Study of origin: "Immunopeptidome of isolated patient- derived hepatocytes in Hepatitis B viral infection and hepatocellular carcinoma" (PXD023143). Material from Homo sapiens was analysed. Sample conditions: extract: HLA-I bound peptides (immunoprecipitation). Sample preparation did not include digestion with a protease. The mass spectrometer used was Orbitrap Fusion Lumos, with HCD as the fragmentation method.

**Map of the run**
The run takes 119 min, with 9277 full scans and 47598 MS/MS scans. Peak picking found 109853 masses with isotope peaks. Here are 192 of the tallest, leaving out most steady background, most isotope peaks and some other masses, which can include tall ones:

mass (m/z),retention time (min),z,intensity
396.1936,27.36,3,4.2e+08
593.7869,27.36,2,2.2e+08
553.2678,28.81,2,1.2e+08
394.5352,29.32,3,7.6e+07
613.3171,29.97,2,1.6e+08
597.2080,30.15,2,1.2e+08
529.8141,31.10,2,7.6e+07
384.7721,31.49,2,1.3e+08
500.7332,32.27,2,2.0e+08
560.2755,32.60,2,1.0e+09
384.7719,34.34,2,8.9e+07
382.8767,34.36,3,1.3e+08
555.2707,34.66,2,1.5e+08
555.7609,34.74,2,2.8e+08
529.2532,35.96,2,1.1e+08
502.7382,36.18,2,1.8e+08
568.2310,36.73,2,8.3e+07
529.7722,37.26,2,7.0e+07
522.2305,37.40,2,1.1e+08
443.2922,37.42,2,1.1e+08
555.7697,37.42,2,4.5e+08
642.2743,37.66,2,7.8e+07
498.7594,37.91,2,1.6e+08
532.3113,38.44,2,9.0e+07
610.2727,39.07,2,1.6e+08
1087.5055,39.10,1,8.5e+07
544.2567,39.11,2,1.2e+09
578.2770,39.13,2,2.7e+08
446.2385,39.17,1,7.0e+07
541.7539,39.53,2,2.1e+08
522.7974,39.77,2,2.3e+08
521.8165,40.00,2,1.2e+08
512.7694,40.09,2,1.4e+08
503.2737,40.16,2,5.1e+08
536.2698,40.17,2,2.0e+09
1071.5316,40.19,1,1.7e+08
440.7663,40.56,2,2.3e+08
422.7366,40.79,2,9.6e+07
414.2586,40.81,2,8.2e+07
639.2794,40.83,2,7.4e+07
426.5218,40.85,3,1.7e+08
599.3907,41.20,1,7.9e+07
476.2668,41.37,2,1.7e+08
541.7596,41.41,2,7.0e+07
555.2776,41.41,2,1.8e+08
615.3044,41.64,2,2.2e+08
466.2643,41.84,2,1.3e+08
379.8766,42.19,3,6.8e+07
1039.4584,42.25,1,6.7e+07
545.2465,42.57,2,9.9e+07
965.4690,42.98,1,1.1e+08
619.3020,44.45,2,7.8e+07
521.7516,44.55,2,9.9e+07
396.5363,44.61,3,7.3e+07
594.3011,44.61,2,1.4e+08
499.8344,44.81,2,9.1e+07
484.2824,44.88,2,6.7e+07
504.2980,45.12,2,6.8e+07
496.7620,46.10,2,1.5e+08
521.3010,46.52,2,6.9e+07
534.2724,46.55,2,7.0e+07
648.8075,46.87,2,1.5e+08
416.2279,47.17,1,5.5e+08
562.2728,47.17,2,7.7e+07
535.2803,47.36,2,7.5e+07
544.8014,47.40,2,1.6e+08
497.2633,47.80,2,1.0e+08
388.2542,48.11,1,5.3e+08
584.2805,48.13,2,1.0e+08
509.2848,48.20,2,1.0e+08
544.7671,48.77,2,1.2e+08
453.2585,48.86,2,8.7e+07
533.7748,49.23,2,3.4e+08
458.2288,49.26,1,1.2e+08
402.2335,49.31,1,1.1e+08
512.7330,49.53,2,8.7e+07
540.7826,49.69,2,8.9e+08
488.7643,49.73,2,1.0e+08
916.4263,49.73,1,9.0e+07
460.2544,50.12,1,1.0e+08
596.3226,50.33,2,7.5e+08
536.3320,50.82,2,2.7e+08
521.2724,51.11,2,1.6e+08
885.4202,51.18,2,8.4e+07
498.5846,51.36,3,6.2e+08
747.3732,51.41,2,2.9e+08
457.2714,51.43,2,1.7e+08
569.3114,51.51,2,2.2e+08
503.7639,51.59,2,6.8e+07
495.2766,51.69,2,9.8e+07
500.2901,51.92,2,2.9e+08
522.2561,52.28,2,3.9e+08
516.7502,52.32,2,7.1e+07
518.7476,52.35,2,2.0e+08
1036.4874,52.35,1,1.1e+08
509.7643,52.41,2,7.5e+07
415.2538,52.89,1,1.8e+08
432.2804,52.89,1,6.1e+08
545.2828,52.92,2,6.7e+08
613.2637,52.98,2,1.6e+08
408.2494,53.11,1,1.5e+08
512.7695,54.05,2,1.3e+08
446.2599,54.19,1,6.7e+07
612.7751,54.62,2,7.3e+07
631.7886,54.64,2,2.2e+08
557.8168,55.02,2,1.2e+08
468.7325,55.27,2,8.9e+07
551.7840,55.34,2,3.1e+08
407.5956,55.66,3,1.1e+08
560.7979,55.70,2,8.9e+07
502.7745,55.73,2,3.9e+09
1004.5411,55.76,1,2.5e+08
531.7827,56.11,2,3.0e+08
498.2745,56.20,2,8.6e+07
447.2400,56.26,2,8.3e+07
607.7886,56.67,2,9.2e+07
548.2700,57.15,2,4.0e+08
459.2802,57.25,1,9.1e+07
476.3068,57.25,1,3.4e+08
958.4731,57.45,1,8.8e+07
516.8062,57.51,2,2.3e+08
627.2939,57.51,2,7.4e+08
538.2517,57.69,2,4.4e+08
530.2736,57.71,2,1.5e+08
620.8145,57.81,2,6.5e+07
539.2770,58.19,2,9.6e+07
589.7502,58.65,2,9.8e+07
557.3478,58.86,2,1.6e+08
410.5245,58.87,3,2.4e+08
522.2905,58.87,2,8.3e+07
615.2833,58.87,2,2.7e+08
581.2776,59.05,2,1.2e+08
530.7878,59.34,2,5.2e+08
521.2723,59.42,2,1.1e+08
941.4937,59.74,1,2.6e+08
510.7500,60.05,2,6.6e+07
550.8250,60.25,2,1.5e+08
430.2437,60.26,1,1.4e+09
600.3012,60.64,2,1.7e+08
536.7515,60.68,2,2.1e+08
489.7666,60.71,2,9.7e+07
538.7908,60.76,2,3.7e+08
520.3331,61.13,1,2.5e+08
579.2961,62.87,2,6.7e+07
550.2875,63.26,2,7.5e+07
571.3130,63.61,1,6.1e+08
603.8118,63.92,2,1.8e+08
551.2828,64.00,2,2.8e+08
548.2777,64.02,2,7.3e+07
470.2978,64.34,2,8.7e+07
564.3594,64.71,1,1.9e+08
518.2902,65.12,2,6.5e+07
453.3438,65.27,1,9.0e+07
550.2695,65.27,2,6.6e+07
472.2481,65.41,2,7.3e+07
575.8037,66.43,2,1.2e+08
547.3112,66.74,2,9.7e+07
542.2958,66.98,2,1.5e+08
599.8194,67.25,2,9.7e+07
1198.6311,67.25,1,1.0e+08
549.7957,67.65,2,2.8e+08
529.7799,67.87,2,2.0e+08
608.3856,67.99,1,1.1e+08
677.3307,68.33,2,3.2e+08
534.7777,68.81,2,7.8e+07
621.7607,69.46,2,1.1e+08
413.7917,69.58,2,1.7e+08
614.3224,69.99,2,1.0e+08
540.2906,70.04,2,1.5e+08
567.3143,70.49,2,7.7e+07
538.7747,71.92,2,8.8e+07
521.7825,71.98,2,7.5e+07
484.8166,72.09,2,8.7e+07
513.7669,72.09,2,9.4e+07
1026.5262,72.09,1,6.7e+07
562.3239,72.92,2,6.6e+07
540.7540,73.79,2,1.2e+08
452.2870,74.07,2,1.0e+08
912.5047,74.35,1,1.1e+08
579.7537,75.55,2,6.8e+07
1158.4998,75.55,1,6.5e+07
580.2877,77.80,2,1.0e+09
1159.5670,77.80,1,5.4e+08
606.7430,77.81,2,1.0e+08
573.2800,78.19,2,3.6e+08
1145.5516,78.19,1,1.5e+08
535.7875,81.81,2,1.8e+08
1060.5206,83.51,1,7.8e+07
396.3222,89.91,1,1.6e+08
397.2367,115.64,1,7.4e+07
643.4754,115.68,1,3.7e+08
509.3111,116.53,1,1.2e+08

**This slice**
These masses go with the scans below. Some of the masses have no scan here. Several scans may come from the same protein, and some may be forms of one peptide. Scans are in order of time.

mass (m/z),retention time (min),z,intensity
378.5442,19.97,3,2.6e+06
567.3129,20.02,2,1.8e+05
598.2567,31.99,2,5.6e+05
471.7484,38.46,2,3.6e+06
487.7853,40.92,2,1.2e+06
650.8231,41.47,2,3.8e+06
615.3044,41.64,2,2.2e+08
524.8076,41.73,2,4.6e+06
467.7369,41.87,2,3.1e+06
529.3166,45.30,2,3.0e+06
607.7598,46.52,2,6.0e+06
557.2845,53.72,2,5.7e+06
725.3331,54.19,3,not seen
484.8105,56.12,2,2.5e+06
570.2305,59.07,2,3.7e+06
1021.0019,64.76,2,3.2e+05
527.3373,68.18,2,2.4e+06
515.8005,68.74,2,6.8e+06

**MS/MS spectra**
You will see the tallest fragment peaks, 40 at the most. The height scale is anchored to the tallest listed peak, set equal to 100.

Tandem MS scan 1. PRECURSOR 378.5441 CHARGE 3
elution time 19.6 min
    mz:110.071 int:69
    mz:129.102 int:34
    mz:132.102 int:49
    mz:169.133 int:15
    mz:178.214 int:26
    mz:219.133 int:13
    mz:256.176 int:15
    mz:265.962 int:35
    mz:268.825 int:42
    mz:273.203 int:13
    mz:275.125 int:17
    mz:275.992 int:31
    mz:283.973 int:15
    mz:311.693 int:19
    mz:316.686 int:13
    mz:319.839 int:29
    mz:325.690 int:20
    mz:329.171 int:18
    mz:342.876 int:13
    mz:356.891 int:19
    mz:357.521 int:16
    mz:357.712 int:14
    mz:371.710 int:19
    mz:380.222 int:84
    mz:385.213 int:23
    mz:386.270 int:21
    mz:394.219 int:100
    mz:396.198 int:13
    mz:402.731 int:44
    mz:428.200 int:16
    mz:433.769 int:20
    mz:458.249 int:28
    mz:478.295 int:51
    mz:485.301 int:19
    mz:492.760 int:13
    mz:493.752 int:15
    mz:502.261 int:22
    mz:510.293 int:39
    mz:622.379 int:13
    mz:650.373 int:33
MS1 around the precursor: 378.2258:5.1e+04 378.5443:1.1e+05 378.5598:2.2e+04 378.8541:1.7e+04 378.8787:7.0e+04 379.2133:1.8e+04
Call: RVKEHHQSL
Est. probability: 0.99
Marked peaks: 132.102 is y_1 | 219.133 is y_2 | 256.176 is b_2 | 650.373 is b_5 | 325.690 is b_5(2+) | 394.219 is b_6(2+) | 458.249 is b_7(2+) | 316.686 is b_5-H2O(2+) | 385.213 is b_6-H2O(2+) | 492.760 is b_8-H2O(2+) | 622.379 is a_5 | 110.071 is H immonium

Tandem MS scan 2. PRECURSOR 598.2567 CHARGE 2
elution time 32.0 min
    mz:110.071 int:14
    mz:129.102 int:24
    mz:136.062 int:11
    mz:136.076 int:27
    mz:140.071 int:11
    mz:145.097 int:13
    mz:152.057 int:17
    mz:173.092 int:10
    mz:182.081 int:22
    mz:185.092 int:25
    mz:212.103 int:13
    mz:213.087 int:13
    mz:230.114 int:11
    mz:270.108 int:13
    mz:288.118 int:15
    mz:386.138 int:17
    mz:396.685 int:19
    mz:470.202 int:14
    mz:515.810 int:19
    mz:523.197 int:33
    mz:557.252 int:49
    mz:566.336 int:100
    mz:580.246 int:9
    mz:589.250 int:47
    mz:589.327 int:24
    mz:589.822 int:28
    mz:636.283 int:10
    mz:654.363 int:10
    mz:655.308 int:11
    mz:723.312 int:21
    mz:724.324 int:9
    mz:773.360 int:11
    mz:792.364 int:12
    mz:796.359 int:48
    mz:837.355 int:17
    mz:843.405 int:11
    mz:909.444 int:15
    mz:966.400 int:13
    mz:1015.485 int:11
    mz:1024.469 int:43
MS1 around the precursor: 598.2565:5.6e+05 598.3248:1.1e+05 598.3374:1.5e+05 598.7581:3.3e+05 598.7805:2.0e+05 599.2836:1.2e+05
Call: QTENSLHM[Oxidation]GY
Est. probability: 0.99
Marked peaks: 182.081 is y_1 | 386.138 is y_3 | 523.197 is y_4 | 636.283 is y_5 | 723.312 is y_6 | 837.355 is y_7 | 966.400 is y_8 | 230.114 is b_2 | 773.360 is y_7-CH4SO | 212.103 is b_2-H2O | 213.087 is b_2-NH3 | 655.308 is b_6-H2O | 792.364 is b_7-H2O | 396.685 is b_7-H2O(2+) | 470.202 is b_8-H2O(2+) | 589.250 is parent-H2O(2+) | 110.071 is H immonium | 136.076 is Y immonium
Likely interfering peptide: ATDISRQNEY (2+), giving 173.092 is b_2 | 288.118 is b_3 | 796.359 is y_6 | 909.444 is y_7 | 1015.485 is b_9 | 1024.469 is y_8

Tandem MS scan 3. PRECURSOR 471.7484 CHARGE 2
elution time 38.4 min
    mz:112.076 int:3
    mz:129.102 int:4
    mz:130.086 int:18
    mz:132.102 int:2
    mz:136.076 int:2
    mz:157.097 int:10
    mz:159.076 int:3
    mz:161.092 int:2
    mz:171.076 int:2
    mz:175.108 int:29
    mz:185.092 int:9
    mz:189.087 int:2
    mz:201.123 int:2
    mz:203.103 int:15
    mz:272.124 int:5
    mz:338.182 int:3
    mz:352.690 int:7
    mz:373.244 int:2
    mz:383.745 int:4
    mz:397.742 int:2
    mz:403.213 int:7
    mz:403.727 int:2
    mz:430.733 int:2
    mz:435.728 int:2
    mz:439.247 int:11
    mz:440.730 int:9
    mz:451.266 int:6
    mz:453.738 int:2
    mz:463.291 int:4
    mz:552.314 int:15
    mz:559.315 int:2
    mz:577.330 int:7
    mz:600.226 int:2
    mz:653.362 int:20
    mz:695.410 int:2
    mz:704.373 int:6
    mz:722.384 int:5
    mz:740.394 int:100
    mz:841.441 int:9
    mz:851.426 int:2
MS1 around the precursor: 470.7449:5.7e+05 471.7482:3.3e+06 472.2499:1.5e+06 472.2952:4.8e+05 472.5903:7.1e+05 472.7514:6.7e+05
Call: TTSTTLRY
Est. probability: 0.99
Marked peaks: 338.182 is y_2 | 451.266 is y_3 | 552.314 is y_4 | 653.362 is y_5 | 740.394 is y_6 | 841.441 is y_7 | 203.103 is b_2 | 722.384 is y_6-H2O | 185.092 is b_2-H2O | 272.124 is b_3-H2O | 175.108 is a_2 | 161.092 is int TS-CO | 171.076 is int TS-H2O | 189.087 is int TS | 136.076 is Y immonium

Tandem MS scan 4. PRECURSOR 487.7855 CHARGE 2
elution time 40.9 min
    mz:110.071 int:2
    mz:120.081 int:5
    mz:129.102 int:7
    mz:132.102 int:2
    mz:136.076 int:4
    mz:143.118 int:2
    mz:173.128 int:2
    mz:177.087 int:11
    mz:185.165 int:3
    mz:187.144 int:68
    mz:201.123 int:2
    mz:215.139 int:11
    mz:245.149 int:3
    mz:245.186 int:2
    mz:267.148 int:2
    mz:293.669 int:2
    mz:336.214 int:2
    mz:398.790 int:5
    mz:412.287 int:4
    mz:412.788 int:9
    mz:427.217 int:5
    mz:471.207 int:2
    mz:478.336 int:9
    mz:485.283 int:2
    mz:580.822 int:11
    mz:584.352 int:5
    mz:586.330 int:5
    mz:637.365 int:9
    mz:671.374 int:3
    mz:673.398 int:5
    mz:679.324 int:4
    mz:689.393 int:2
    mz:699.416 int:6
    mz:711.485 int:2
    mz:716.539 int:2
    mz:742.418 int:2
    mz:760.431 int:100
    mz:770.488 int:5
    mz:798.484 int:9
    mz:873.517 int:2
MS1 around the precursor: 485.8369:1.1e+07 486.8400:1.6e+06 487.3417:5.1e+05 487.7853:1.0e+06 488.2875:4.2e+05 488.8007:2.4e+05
Call: TISQRIVSA
Est. probability: 0.98
Marked peaks: 177.087 is y_2 | 673.398 is y_6 | 760.431 is y_7 | 873.517 is y_8 | 215.139 is b_2 | 586.330 is b_5 | 293.669 is b_5(2+) | 699.416 is b_6 | 798.484 is b_7 | 742.418 is y_7-H2O | 187.144 is a_2 | 770.488 is a_7 | 173.128 is int IS-CO | 201.123 is int IS | 485.283 is int ISQR

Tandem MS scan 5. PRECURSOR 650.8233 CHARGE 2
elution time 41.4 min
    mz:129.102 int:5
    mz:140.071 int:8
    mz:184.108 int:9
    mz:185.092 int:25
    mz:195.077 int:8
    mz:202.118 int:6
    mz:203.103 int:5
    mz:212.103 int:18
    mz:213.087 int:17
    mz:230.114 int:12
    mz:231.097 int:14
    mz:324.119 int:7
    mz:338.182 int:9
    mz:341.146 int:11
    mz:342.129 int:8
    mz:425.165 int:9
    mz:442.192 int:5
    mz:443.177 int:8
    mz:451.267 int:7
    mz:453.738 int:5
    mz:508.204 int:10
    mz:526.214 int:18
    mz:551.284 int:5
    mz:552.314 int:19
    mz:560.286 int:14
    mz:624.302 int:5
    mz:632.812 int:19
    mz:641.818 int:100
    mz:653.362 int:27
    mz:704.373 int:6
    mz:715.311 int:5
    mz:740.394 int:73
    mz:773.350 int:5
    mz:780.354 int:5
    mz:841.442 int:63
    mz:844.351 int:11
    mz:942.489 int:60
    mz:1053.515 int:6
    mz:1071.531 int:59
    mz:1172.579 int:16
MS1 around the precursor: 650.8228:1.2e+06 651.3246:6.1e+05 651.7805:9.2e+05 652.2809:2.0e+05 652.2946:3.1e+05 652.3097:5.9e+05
Compared with scan 3, this peptide measures about 358.15 Da heavier. The peaks in common include scan 3's y_2, y_3, y_4, y_5, y_6 and y_7.
Call: AGTETTSTTLRY
Est. probability: 0.99
Marked peaks: 338.182 is y_2 | 451.267 is y_3 | 552.314 is y_4 | 653.362 is y_5 | 740.394 is y_6 | 841.442 is y_7 | 942.489 is y_8 | 1071.531 is y_9 | 1172.579 is y_10 | 230.114 is b_3 | 560.286 is b_11(2+) | 1053.515 is y_9-H2O | 212.103 is b_3-H2O | 341.146 is b_4-H2O | 442.192 is b_5-H2O | 551.284 is b_11-H2O(2+) | 202.118 is a_3 | 641.818 is parent-H2O(2+) | 185.092 is int TT-H2O | 203.103 is int TT | 213.087 is int TE-H2O | 231.097 is int TE

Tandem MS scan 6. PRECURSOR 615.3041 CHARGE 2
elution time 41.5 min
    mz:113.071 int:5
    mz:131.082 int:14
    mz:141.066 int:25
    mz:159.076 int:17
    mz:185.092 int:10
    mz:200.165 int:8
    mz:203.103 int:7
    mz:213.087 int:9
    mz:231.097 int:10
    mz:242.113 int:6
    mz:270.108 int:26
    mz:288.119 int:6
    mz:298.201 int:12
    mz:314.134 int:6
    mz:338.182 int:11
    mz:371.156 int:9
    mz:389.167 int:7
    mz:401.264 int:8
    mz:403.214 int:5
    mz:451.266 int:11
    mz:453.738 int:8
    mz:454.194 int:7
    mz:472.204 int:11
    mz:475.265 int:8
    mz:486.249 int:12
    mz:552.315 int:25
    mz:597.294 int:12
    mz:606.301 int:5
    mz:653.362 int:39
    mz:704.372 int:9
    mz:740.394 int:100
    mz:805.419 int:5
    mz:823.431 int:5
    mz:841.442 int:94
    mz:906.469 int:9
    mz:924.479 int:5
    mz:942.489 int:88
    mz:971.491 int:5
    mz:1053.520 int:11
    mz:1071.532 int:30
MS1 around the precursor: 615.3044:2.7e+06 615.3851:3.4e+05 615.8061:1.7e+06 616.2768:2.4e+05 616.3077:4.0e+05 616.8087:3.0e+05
Against scan 5, the neutral mass is about 71.04 Da lighter. The peaks in common include scan 5's y_2, y_3, y_4, y_5, y_6, y_7, y_8 and y_9. Moved by the same mass: scan 5's b_3 to 159.076 (b_2 here).
Call: GTETTSTTLRY
Est. probability: 0.99
Marked peaks: 338.182 is y_2 | 451.266 is y_3 | 552.315 is y_4 | 653.362 is y_5 | 740.394 is y_6 | 841.442 is y_7 | 942.489 is y_8 | 1071.532 is y_9 | 159.076 is b_2 | 288.119 is b_3 | 389.167 is b_4 | 823.431 is y_7-H2O | 924.479 is y_8-H2O | 1053.520 is y_9-H2O | 141.066 is b_2-H2O | 270.108 is b_3-H2O | 371.156 is b_4-H2O | 472.204 is b_5-H2O | 131.082 is a_2 | 606.301 is parent-H2O(2+) | 185.092 is int TT-H2O | 203.103 is int TT | 213.087 is int TE-H2O | 231.097 is int TE

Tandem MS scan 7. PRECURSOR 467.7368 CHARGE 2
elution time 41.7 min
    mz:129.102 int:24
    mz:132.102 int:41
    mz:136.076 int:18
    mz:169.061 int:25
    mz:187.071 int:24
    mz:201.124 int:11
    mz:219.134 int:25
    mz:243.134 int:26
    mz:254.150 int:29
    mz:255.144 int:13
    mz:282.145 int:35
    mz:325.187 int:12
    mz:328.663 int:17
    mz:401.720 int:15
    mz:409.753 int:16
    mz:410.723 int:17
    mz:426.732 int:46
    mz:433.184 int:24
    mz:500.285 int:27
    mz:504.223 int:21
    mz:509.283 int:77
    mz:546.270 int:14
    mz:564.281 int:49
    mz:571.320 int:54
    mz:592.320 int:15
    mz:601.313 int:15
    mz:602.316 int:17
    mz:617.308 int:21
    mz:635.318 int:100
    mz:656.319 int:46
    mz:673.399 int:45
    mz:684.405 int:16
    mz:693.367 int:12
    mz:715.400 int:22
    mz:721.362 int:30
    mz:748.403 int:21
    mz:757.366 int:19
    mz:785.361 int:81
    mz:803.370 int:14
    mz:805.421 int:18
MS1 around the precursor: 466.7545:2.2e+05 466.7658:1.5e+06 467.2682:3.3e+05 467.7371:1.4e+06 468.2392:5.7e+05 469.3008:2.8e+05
Call: EGLARM[Oxidation]EL
Est. probability: 0.99
Marked peaks: 132.102 is y_1 | 564.281 is y_4 | 635.318 is y_5 | 748.403 is y_6 | 805.421 is y_7 | 187.071 is b_2 | 803.370 is b_7 | 243.134 is y_2-H2O | 500.285 is y_4-CH4SO | 546.270 is y_4-H2O | 571.320 is y_5-CH4SO | 617.308 is y_5-H2O | 684.405 is y_6-CH4SO | 169.061 is b_2-H2O | 282.145 is b_3-H2O | 509.283 is b_5-H2O | 255.144 is b_5-H2O(2+) | 656.319 is b_6-H2O | 328.663 is b_6-H2O(2+) | 785.361 is b_7-H2O | 433.184 is int RM[Oxidation]E | 504.223 is int ARM[Oxidation]E

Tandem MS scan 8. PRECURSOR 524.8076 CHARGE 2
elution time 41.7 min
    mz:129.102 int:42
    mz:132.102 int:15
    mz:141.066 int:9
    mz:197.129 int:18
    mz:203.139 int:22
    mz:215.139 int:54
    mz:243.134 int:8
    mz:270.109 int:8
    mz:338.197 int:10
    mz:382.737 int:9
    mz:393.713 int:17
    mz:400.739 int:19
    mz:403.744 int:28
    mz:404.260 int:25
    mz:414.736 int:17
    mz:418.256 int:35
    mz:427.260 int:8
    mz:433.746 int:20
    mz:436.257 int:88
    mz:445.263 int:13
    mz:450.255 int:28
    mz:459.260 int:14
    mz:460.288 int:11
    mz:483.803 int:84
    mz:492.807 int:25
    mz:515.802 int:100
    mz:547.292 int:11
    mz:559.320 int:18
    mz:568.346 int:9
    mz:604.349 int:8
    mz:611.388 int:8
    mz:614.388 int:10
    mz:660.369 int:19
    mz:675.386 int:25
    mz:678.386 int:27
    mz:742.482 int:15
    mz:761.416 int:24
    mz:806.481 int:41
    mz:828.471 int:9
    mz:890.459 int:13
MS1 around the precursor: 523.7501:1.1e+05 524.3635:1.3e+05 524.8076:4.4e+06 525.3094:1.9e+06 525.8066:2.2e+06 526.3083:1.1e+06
Call: EIKSKM[Oxidation]LAL
Est. probability: 0.99
Marked peaks: 132.102 is y_1 | 203.139 is y_2 | 678.386 is y_6 | 806.481 is y_7 | 403.744 is y_7(2+) | 460.288 is y_8(2+) | 243.134 is b_2 | 459.260 is b_8(2+) | 614.388 is y_6-CH4SO | 660.369 is y_6-H2O | 742.482 is y_7-CH4SO | 568.346 is b_5-H2O | 828.471 is b_7-H2O | 414.736 is b_7-H2O(2+) | 450.255 is b_8-H2O(2+) | 215.139 is a_2 | 492.807 is parent-CH4SO(2+) | 515.802 is parent-H2O(2+)

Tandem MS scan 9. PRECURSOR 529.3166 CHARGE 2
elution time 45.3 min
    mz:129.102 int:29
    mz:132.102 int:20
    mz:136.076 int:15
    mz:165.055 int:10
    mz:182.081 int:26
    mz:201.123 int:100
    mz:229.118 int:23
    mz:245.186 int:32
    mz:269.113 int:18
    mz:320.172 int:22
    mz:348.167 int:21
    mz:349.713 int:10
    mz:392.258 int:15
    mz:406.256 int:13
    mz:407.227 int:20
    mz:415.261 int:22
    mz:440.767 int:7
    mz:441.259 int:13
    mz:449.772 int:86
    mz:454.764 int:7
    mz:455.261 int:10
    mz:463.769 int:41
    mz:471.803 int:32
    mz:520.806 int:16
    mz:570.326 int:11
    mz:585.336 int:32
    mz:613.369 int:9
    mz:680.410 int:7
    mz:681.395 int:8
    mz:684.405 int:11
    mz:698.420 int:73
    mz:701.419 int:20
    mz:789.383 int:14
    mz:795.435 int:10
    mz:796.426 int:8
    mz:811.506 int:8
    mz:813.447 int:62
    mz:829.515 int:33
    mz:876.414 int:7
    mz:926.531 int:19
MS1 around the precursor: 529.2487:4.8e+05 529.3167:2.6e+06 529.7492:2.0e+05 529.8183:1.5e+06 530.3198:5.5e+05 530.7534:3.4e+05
Call: DIKKQAEIL
Est. probability: 0.99
Marked peaks: 132.102 is y_1 | 245.186 is y_2 | 701.419 is y_6 | 829.515 is y_7 | 415.261 is y_7(2+) | 471.803 is y_8(2+) | 229.118 is b_2 | 613.369 is b_5 | 684.405 is b_6 | 813.447 is b_7 | 407.227 is b_7(2+) | 926.531 is b_8 | 463.769 is b_8(2+) | 811.506 is y_7-H2O | 406.256 is y_7-H2O(2+) | 795.435 is b_7-H2O | 796.426 is b_7-NH3 | 454.764 is b_8-H2O(2+) | 201.123 is a_2 | 520.806 is parent-NH3(2+)

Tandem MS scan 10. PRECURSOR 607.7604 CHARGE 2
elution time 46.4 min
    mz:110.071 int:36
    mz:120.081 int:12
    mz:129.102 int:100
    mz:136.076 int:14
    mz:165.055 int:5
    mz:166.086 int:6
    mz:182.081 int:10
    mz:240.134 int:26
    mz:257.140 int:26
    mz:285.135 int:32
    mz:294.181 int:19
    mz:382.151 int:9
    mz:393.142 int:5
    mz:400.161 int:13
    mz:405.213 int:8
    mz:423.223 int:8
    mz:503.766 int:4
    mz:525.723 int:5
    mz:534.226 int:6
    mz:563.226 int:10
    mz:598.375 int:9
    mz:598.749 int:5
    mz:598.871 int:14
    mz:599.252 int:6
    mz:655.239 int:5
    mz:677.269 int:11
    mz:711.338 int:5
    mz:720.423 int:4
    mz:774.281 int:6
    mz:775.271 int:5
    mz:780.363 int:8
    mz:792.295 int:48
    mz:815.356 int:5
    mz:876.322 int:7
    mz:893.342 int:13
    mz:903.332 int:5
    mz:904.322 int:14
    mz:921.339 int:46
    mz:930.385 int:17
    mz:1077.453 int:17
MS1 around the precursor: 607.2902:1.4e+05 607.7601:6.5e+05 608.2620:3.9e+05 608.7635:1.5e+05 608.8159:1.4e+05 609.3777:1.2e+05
Call: HFDYNDEKF
Est. probability: 0.99
Marked peaks: 166.086 is y_1 | 294.181 is y_2 | 423.223 is y_3 | 815.356 is y_6 | 930.385 is y_7 | 1077.453 is y_8 | 285.135 is b_2 | 400.161 is b_3 | 563.226 is b_4 | 677.269 is b_5 | 792.295 is b_6 | 921.339 is b_7 | 405.213 is y_3-H2O | 382.151 is b_3-H2O | 774.281 is b_6-H2O | 775.271 is b_6-NH3 | 903.332 is b_7-H2O | 257.140 is a_2 | 893.342 is a_7 | 598.749 is parent-H2O(2+) | 599.252 is parent-NH3(2+) | 393.142 is int DYN | 110.071 is H immonium | 120.081 is F immonium | 136.076 is Y immonium

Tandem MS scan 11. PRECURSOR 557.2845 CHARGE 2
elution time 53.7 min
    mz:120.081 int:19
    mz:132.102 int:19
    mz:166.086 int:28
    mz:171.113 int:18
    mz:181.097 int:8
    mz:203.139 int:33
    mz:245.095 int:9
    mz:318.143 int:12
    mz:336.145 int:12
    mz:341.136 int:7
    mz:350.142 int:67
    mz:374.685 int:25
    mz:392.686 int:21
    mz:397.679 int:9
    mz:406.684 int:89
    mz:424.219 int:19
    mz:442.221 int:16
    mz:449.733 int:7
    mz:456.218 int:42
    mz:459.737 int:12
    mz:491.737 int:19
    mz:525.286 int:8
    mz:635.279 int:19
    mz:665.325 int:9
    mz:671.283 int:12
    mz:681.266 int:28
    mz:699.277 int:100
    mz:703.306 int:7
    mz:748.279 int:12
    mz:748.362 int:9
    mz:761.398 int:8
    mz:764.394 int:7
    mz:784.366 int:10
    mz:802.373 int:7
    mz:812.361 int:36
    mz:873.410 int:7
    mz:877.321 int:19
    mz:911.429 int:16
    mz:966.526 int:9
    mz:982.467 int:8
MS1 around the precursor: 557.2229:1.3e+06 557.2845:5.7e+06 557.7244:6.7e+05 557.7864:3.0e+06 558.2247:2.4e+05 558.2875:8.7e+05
Call: M[Oxidation]PETSHIVAL
Est. probability: 0.99
Marked peaks: 132.102 is y_1 | 203.139 is y_2 | 966.526 is y_9 | 245.095 is b_2 | 699.277 is b_6 | 350.142 is b_6(2+) | 812.361 is b_7 | 406.684 is b_7(2+) | 911.429 is b_8 | 456.218 is b_8(2+) | 982.467 is b_9 | 491.737 is b_9(2+) | 181.097 is b_2-CH4SO | 635.279 is b_6-CH4SO | 681.266 is b_6-H2O | 341.136 is b_6-H2O(2+) | 748.362 is b_7-CH4SO | 397.679 is b_7-H2O(2+) | 671.283 is a_6 | 784.366 is a_7 | 525.286 is parent-CH4SO(2+) | 171.113 is int VA | 665.325 is int PETSHI

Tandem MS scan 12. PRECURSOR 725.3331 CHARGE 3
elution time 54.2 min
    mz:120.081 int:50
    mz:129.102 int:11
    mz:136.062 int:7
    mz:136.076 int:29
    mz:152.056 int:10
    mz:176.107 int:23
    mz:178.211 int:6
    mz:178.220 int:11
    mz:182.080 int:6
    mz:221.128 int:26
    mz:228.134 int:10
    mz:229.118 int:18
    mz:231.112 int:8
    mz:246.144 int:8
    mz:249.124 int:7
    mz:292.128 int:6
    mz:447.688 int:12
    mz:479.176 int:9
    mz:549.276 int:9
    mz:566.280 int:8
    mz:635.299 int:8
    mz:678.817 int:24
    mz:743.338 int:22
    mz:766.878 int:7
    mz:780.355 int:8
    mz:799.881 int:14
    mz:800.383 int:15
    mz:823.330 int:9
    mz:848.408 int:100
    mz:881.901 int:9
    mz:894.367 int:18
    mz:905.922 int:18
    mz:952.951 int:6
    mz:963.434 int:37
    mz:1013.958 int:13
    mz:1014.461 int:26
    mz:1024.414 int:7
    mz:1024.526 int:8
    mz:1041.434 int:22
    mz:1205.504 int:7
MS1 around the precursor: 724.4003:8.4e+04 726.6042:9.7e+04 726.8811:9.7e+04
Call: FTDDPLESESGRYQPGGRY
Est. probability: 0.99
Marked peaks: 182.080 is y_1 | 549.276 is y_5 | 635.299 is y_11(2+) | 678.817 is y_12(2+) | 743.338 is y_13(2+) | 799.881 is y_14(2+) | 848.408 is y_15(2+) | 905.922 is y_16(2+) | 963.434 is y_17(2+) | 1013.958 is y_18(2+) | 249.124 is b_2 | 479.176 is b_4 | 231.112 is b_2-H2O | 221.128 is a_2 | 292.128 is int YQ | 120.081 is F immonium | 136.076 is Y immonium | 800.383 is y_14(2+) iso1 | 1014.461 is y_18(2+) iso1

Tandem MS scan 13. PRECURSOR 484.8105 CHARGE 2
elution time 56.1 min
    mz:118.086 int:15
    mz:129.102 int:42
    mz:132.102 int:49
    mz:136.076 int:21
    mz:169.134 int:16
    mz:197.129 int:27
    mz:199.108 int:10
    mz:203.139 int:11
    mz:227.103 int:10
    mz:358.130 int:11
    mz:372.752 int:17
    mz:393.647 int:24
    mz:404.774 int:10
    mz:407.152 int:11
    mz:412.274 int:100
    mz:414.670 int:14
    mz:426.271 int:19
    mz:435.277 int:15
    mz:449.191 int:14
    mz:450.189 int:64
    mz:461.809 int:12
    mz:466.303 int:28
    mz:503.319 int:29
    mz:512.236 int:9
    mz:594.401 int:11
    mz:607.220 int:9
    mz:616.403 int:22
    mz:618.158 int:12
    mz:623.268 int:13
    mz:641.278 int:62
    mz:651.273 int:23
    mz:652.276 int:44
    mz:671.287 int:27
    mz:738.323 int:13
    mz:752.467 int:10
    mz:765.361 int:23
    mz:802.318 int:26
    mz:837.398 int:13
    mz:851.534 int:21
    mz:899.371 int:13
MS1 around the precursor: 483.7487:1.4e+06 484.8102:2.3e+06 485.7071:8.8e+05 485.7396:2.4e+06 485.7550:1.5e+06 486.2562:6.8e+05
Call: [Gln->pyro-Glu]-QIKIKTGVV
Est. probability: 0.99
Marked peaks: 118.086 is y_1 | 503.319 is y_5 | 616.403 is y_6 | 372.752 is y_7(2+) | 466.303 is b_4 | 594.401 is b_5 | 752.467 is b_7 | 851.534 is b_8 | 426.271 is b_8(2+) | 197.129 is a_2

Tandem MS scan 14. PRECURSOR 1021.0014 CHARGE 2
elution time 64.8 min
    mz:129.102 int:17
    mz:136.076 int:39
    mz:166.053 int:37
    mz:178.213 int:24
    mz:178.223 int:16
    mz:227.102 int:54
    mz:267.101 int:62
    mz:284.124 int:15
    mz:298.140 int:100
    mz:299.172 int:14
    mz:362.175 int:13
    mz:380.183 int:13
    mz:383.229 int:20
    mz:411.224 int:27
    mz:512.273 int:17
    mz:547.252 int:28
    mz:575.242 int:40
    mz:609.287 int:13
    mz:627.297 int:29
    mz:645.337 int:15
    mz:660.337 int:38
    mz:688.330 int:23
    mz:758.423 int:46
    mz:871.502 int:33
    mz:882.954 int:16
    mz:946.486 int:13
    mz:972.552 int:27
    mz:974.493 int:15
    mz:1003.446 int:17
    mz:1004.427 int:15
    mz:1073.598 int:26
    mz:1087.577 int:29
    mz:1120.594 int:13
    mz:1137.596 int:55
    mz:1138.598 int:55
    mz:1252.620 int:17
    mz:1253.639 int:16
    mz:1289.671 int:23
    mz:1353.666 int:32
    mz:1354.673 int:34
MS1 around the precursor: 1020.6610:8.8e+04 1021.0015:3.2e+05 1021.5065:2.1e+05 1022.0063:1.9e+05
Call: unknown

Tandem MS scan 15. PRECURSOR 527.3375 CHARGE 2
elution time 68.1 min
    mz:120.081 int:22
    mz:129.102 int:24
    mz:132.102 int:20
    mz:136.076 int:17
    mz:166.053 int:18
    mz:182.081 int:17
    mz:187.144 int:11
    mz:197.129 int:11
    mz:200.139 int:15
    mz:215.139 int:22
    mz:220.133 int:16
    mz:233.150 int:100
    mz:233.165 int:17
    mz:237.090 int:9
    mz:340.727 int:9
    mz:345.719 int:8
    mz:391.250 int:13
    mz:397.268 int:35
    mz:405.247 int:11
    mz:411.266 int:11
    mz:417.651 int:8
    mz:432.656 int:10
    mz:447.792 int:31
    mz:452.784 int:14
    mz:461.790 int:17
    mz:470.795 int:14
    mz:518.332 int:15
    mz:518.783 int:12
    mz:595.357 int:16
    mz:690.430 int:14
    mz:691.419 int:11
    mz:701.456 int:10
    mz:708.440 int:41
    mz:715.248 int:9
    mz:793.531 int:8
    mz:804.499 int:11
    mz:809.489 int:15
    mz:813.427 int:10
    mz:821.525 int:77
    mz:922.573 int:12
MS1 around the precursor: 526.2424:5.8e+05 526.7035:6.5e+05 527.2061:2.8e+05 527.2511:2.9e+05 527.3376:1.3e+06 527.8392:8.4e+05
Call: [Gln->pyro-Glu]-QLKNKLITL
Est. probability: 0.99
Marked peaks: 132.102 is y_1 | 233.150 is y_2 | 701.456 is y_6 | 595.357 is b_5 | 708.440 is b_6 | 821.525 is b_7 | 411.266 is b_7(2+) | 922.573 is b_8 | 461.790 is b_8(2+) | 215.139 is y_2-H2O | 690.430 is b_6-H2O | 691.419 is b_6-NH3 | 345.719 is b_6-H2O(2+) | 804.499 is b_7-NH3 | 452.784 is b_8-H2O(2+) | 197.129 is a_2 | 793.531 is a_7 | 518.332 is parent-H2O(2+)

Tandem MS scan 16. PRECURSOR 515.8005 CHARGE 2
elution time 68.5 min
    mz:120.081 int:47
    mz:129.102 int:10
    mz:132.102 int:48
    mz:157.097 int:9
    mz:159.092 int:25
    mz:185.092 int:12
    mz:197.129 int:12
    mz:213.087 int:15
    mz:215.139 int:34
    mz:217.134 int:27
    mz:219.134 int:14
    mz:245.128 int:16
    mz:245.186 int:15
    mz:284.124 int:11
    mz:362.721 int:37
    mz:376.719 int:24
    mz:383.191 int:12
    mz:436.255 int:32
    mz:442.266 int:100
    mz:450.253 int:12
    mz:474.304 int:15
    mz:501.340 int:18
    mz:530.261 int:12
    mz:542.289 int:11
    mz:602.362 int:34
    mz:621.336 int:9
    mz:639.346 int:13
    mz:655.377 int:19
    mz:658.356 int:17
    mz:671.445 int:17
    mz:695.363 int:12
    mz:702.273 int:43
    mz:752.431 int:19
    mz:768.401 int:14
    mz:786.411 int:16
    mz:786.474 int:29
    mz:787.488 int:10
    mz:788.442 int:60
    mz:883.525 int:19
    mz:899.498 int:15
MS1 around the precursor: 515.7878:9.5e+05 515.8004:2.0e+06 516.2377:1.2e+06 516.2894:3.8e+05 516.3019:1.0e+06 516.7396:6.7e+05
Call: FPDAVKQIL
Est. probability: 0.99
Marked peaks: 132.102 is y_1 | 245.186 is y_2 | 501.340 is y_4 | 671.445 is y_6 | 786.474 is y_7 | 883.525 is y_8 | 442.266 is y_8(2+) | 245.128 is b_2 | 530.261 is b_5 | 658.356 is b_6 | 786.411 is b_7 | 899.498 is b_8 | 450.253 is b_8(2+) | 768.401 is b_7-H2O | 217.134 is a_2 | 185.092 is int PD-CO | 213.087 is int PD | 284.124 is int PDA | 383.191 is int PDAV | 639.346 is int PDAVKQ | 120.081 is F immonium

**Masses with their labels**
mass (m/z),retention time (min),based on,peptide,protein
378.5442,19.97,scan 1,RVKEHHQSL,CYP2E1
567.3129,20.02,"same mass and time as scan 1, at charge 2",RVKEHHQSL,CYP2E1
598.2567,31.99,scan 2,QTENSLHM[Oxidation]GY,KRIT1
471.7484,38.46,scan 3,TTSTTLRY,CYP2E1 (or a close relative)
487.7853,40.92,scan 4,TISQRIVSA,TOMM20
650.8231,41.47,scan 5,AGTETTSTTLRY,CYP2E1 (or a close relative)
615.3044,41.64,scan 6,GTETTSTTLRY,CYP2E1 (or a close relative)
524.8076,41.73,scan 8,EIKSKM[Oxidation]LAL,KRIT1
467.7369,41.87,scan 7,EGLARM[Oxidation]EL,CYP2E1 (or a close relative)
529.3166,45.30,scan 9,DIKKQAEIL,TBCA
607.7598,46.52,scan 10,HFDYNDEKF,CYP2E1
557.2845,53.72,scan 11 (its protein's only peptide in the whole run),M[Oxidation]PETSHIVAL,EVI2A (rests on one peptide)
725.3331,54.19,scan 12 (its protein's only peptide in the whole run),FTDDPLESESGRYQPGGRY,LMBRD2 (rests on one peptide)
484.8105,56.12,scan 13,[Gln->pyro-Glu]-QIKIKTGVV,TBCA
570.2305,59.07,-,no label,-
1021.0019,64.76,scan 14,no label,-
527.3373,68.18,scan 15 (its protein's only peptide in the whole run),[Gln->pyro-Glu]-QLKNKLITL,TRIM37 (rests on one peptide)
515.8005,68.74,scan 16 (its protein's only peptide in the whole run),FPDAVKQIL,MAP3K6 (rests on one peptide)

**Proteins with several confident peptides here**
- Scans 1, 3, 5, 6, 7 and 10: 6 peptides of Cytochrome P450 2E1 (CYP2E1, P05181). These scans cover residues 188-196, 249-257, 299-310 and 440-447 of its 493 residues. 4 of the peptides could also come from a close relative.
- Scans 2 and 8: 2 peptides of Krev interaction trapped protein 1 (KRIT1, O00522). These scans cover residues 201-210 and 214-222 of its 736 residues.
- Scans 9 and 13: 2 peptides of Tubulin-specific chaperone A (TBCA, O75347). These scans cover residues 8-16 and 49-57 of its 108 residues.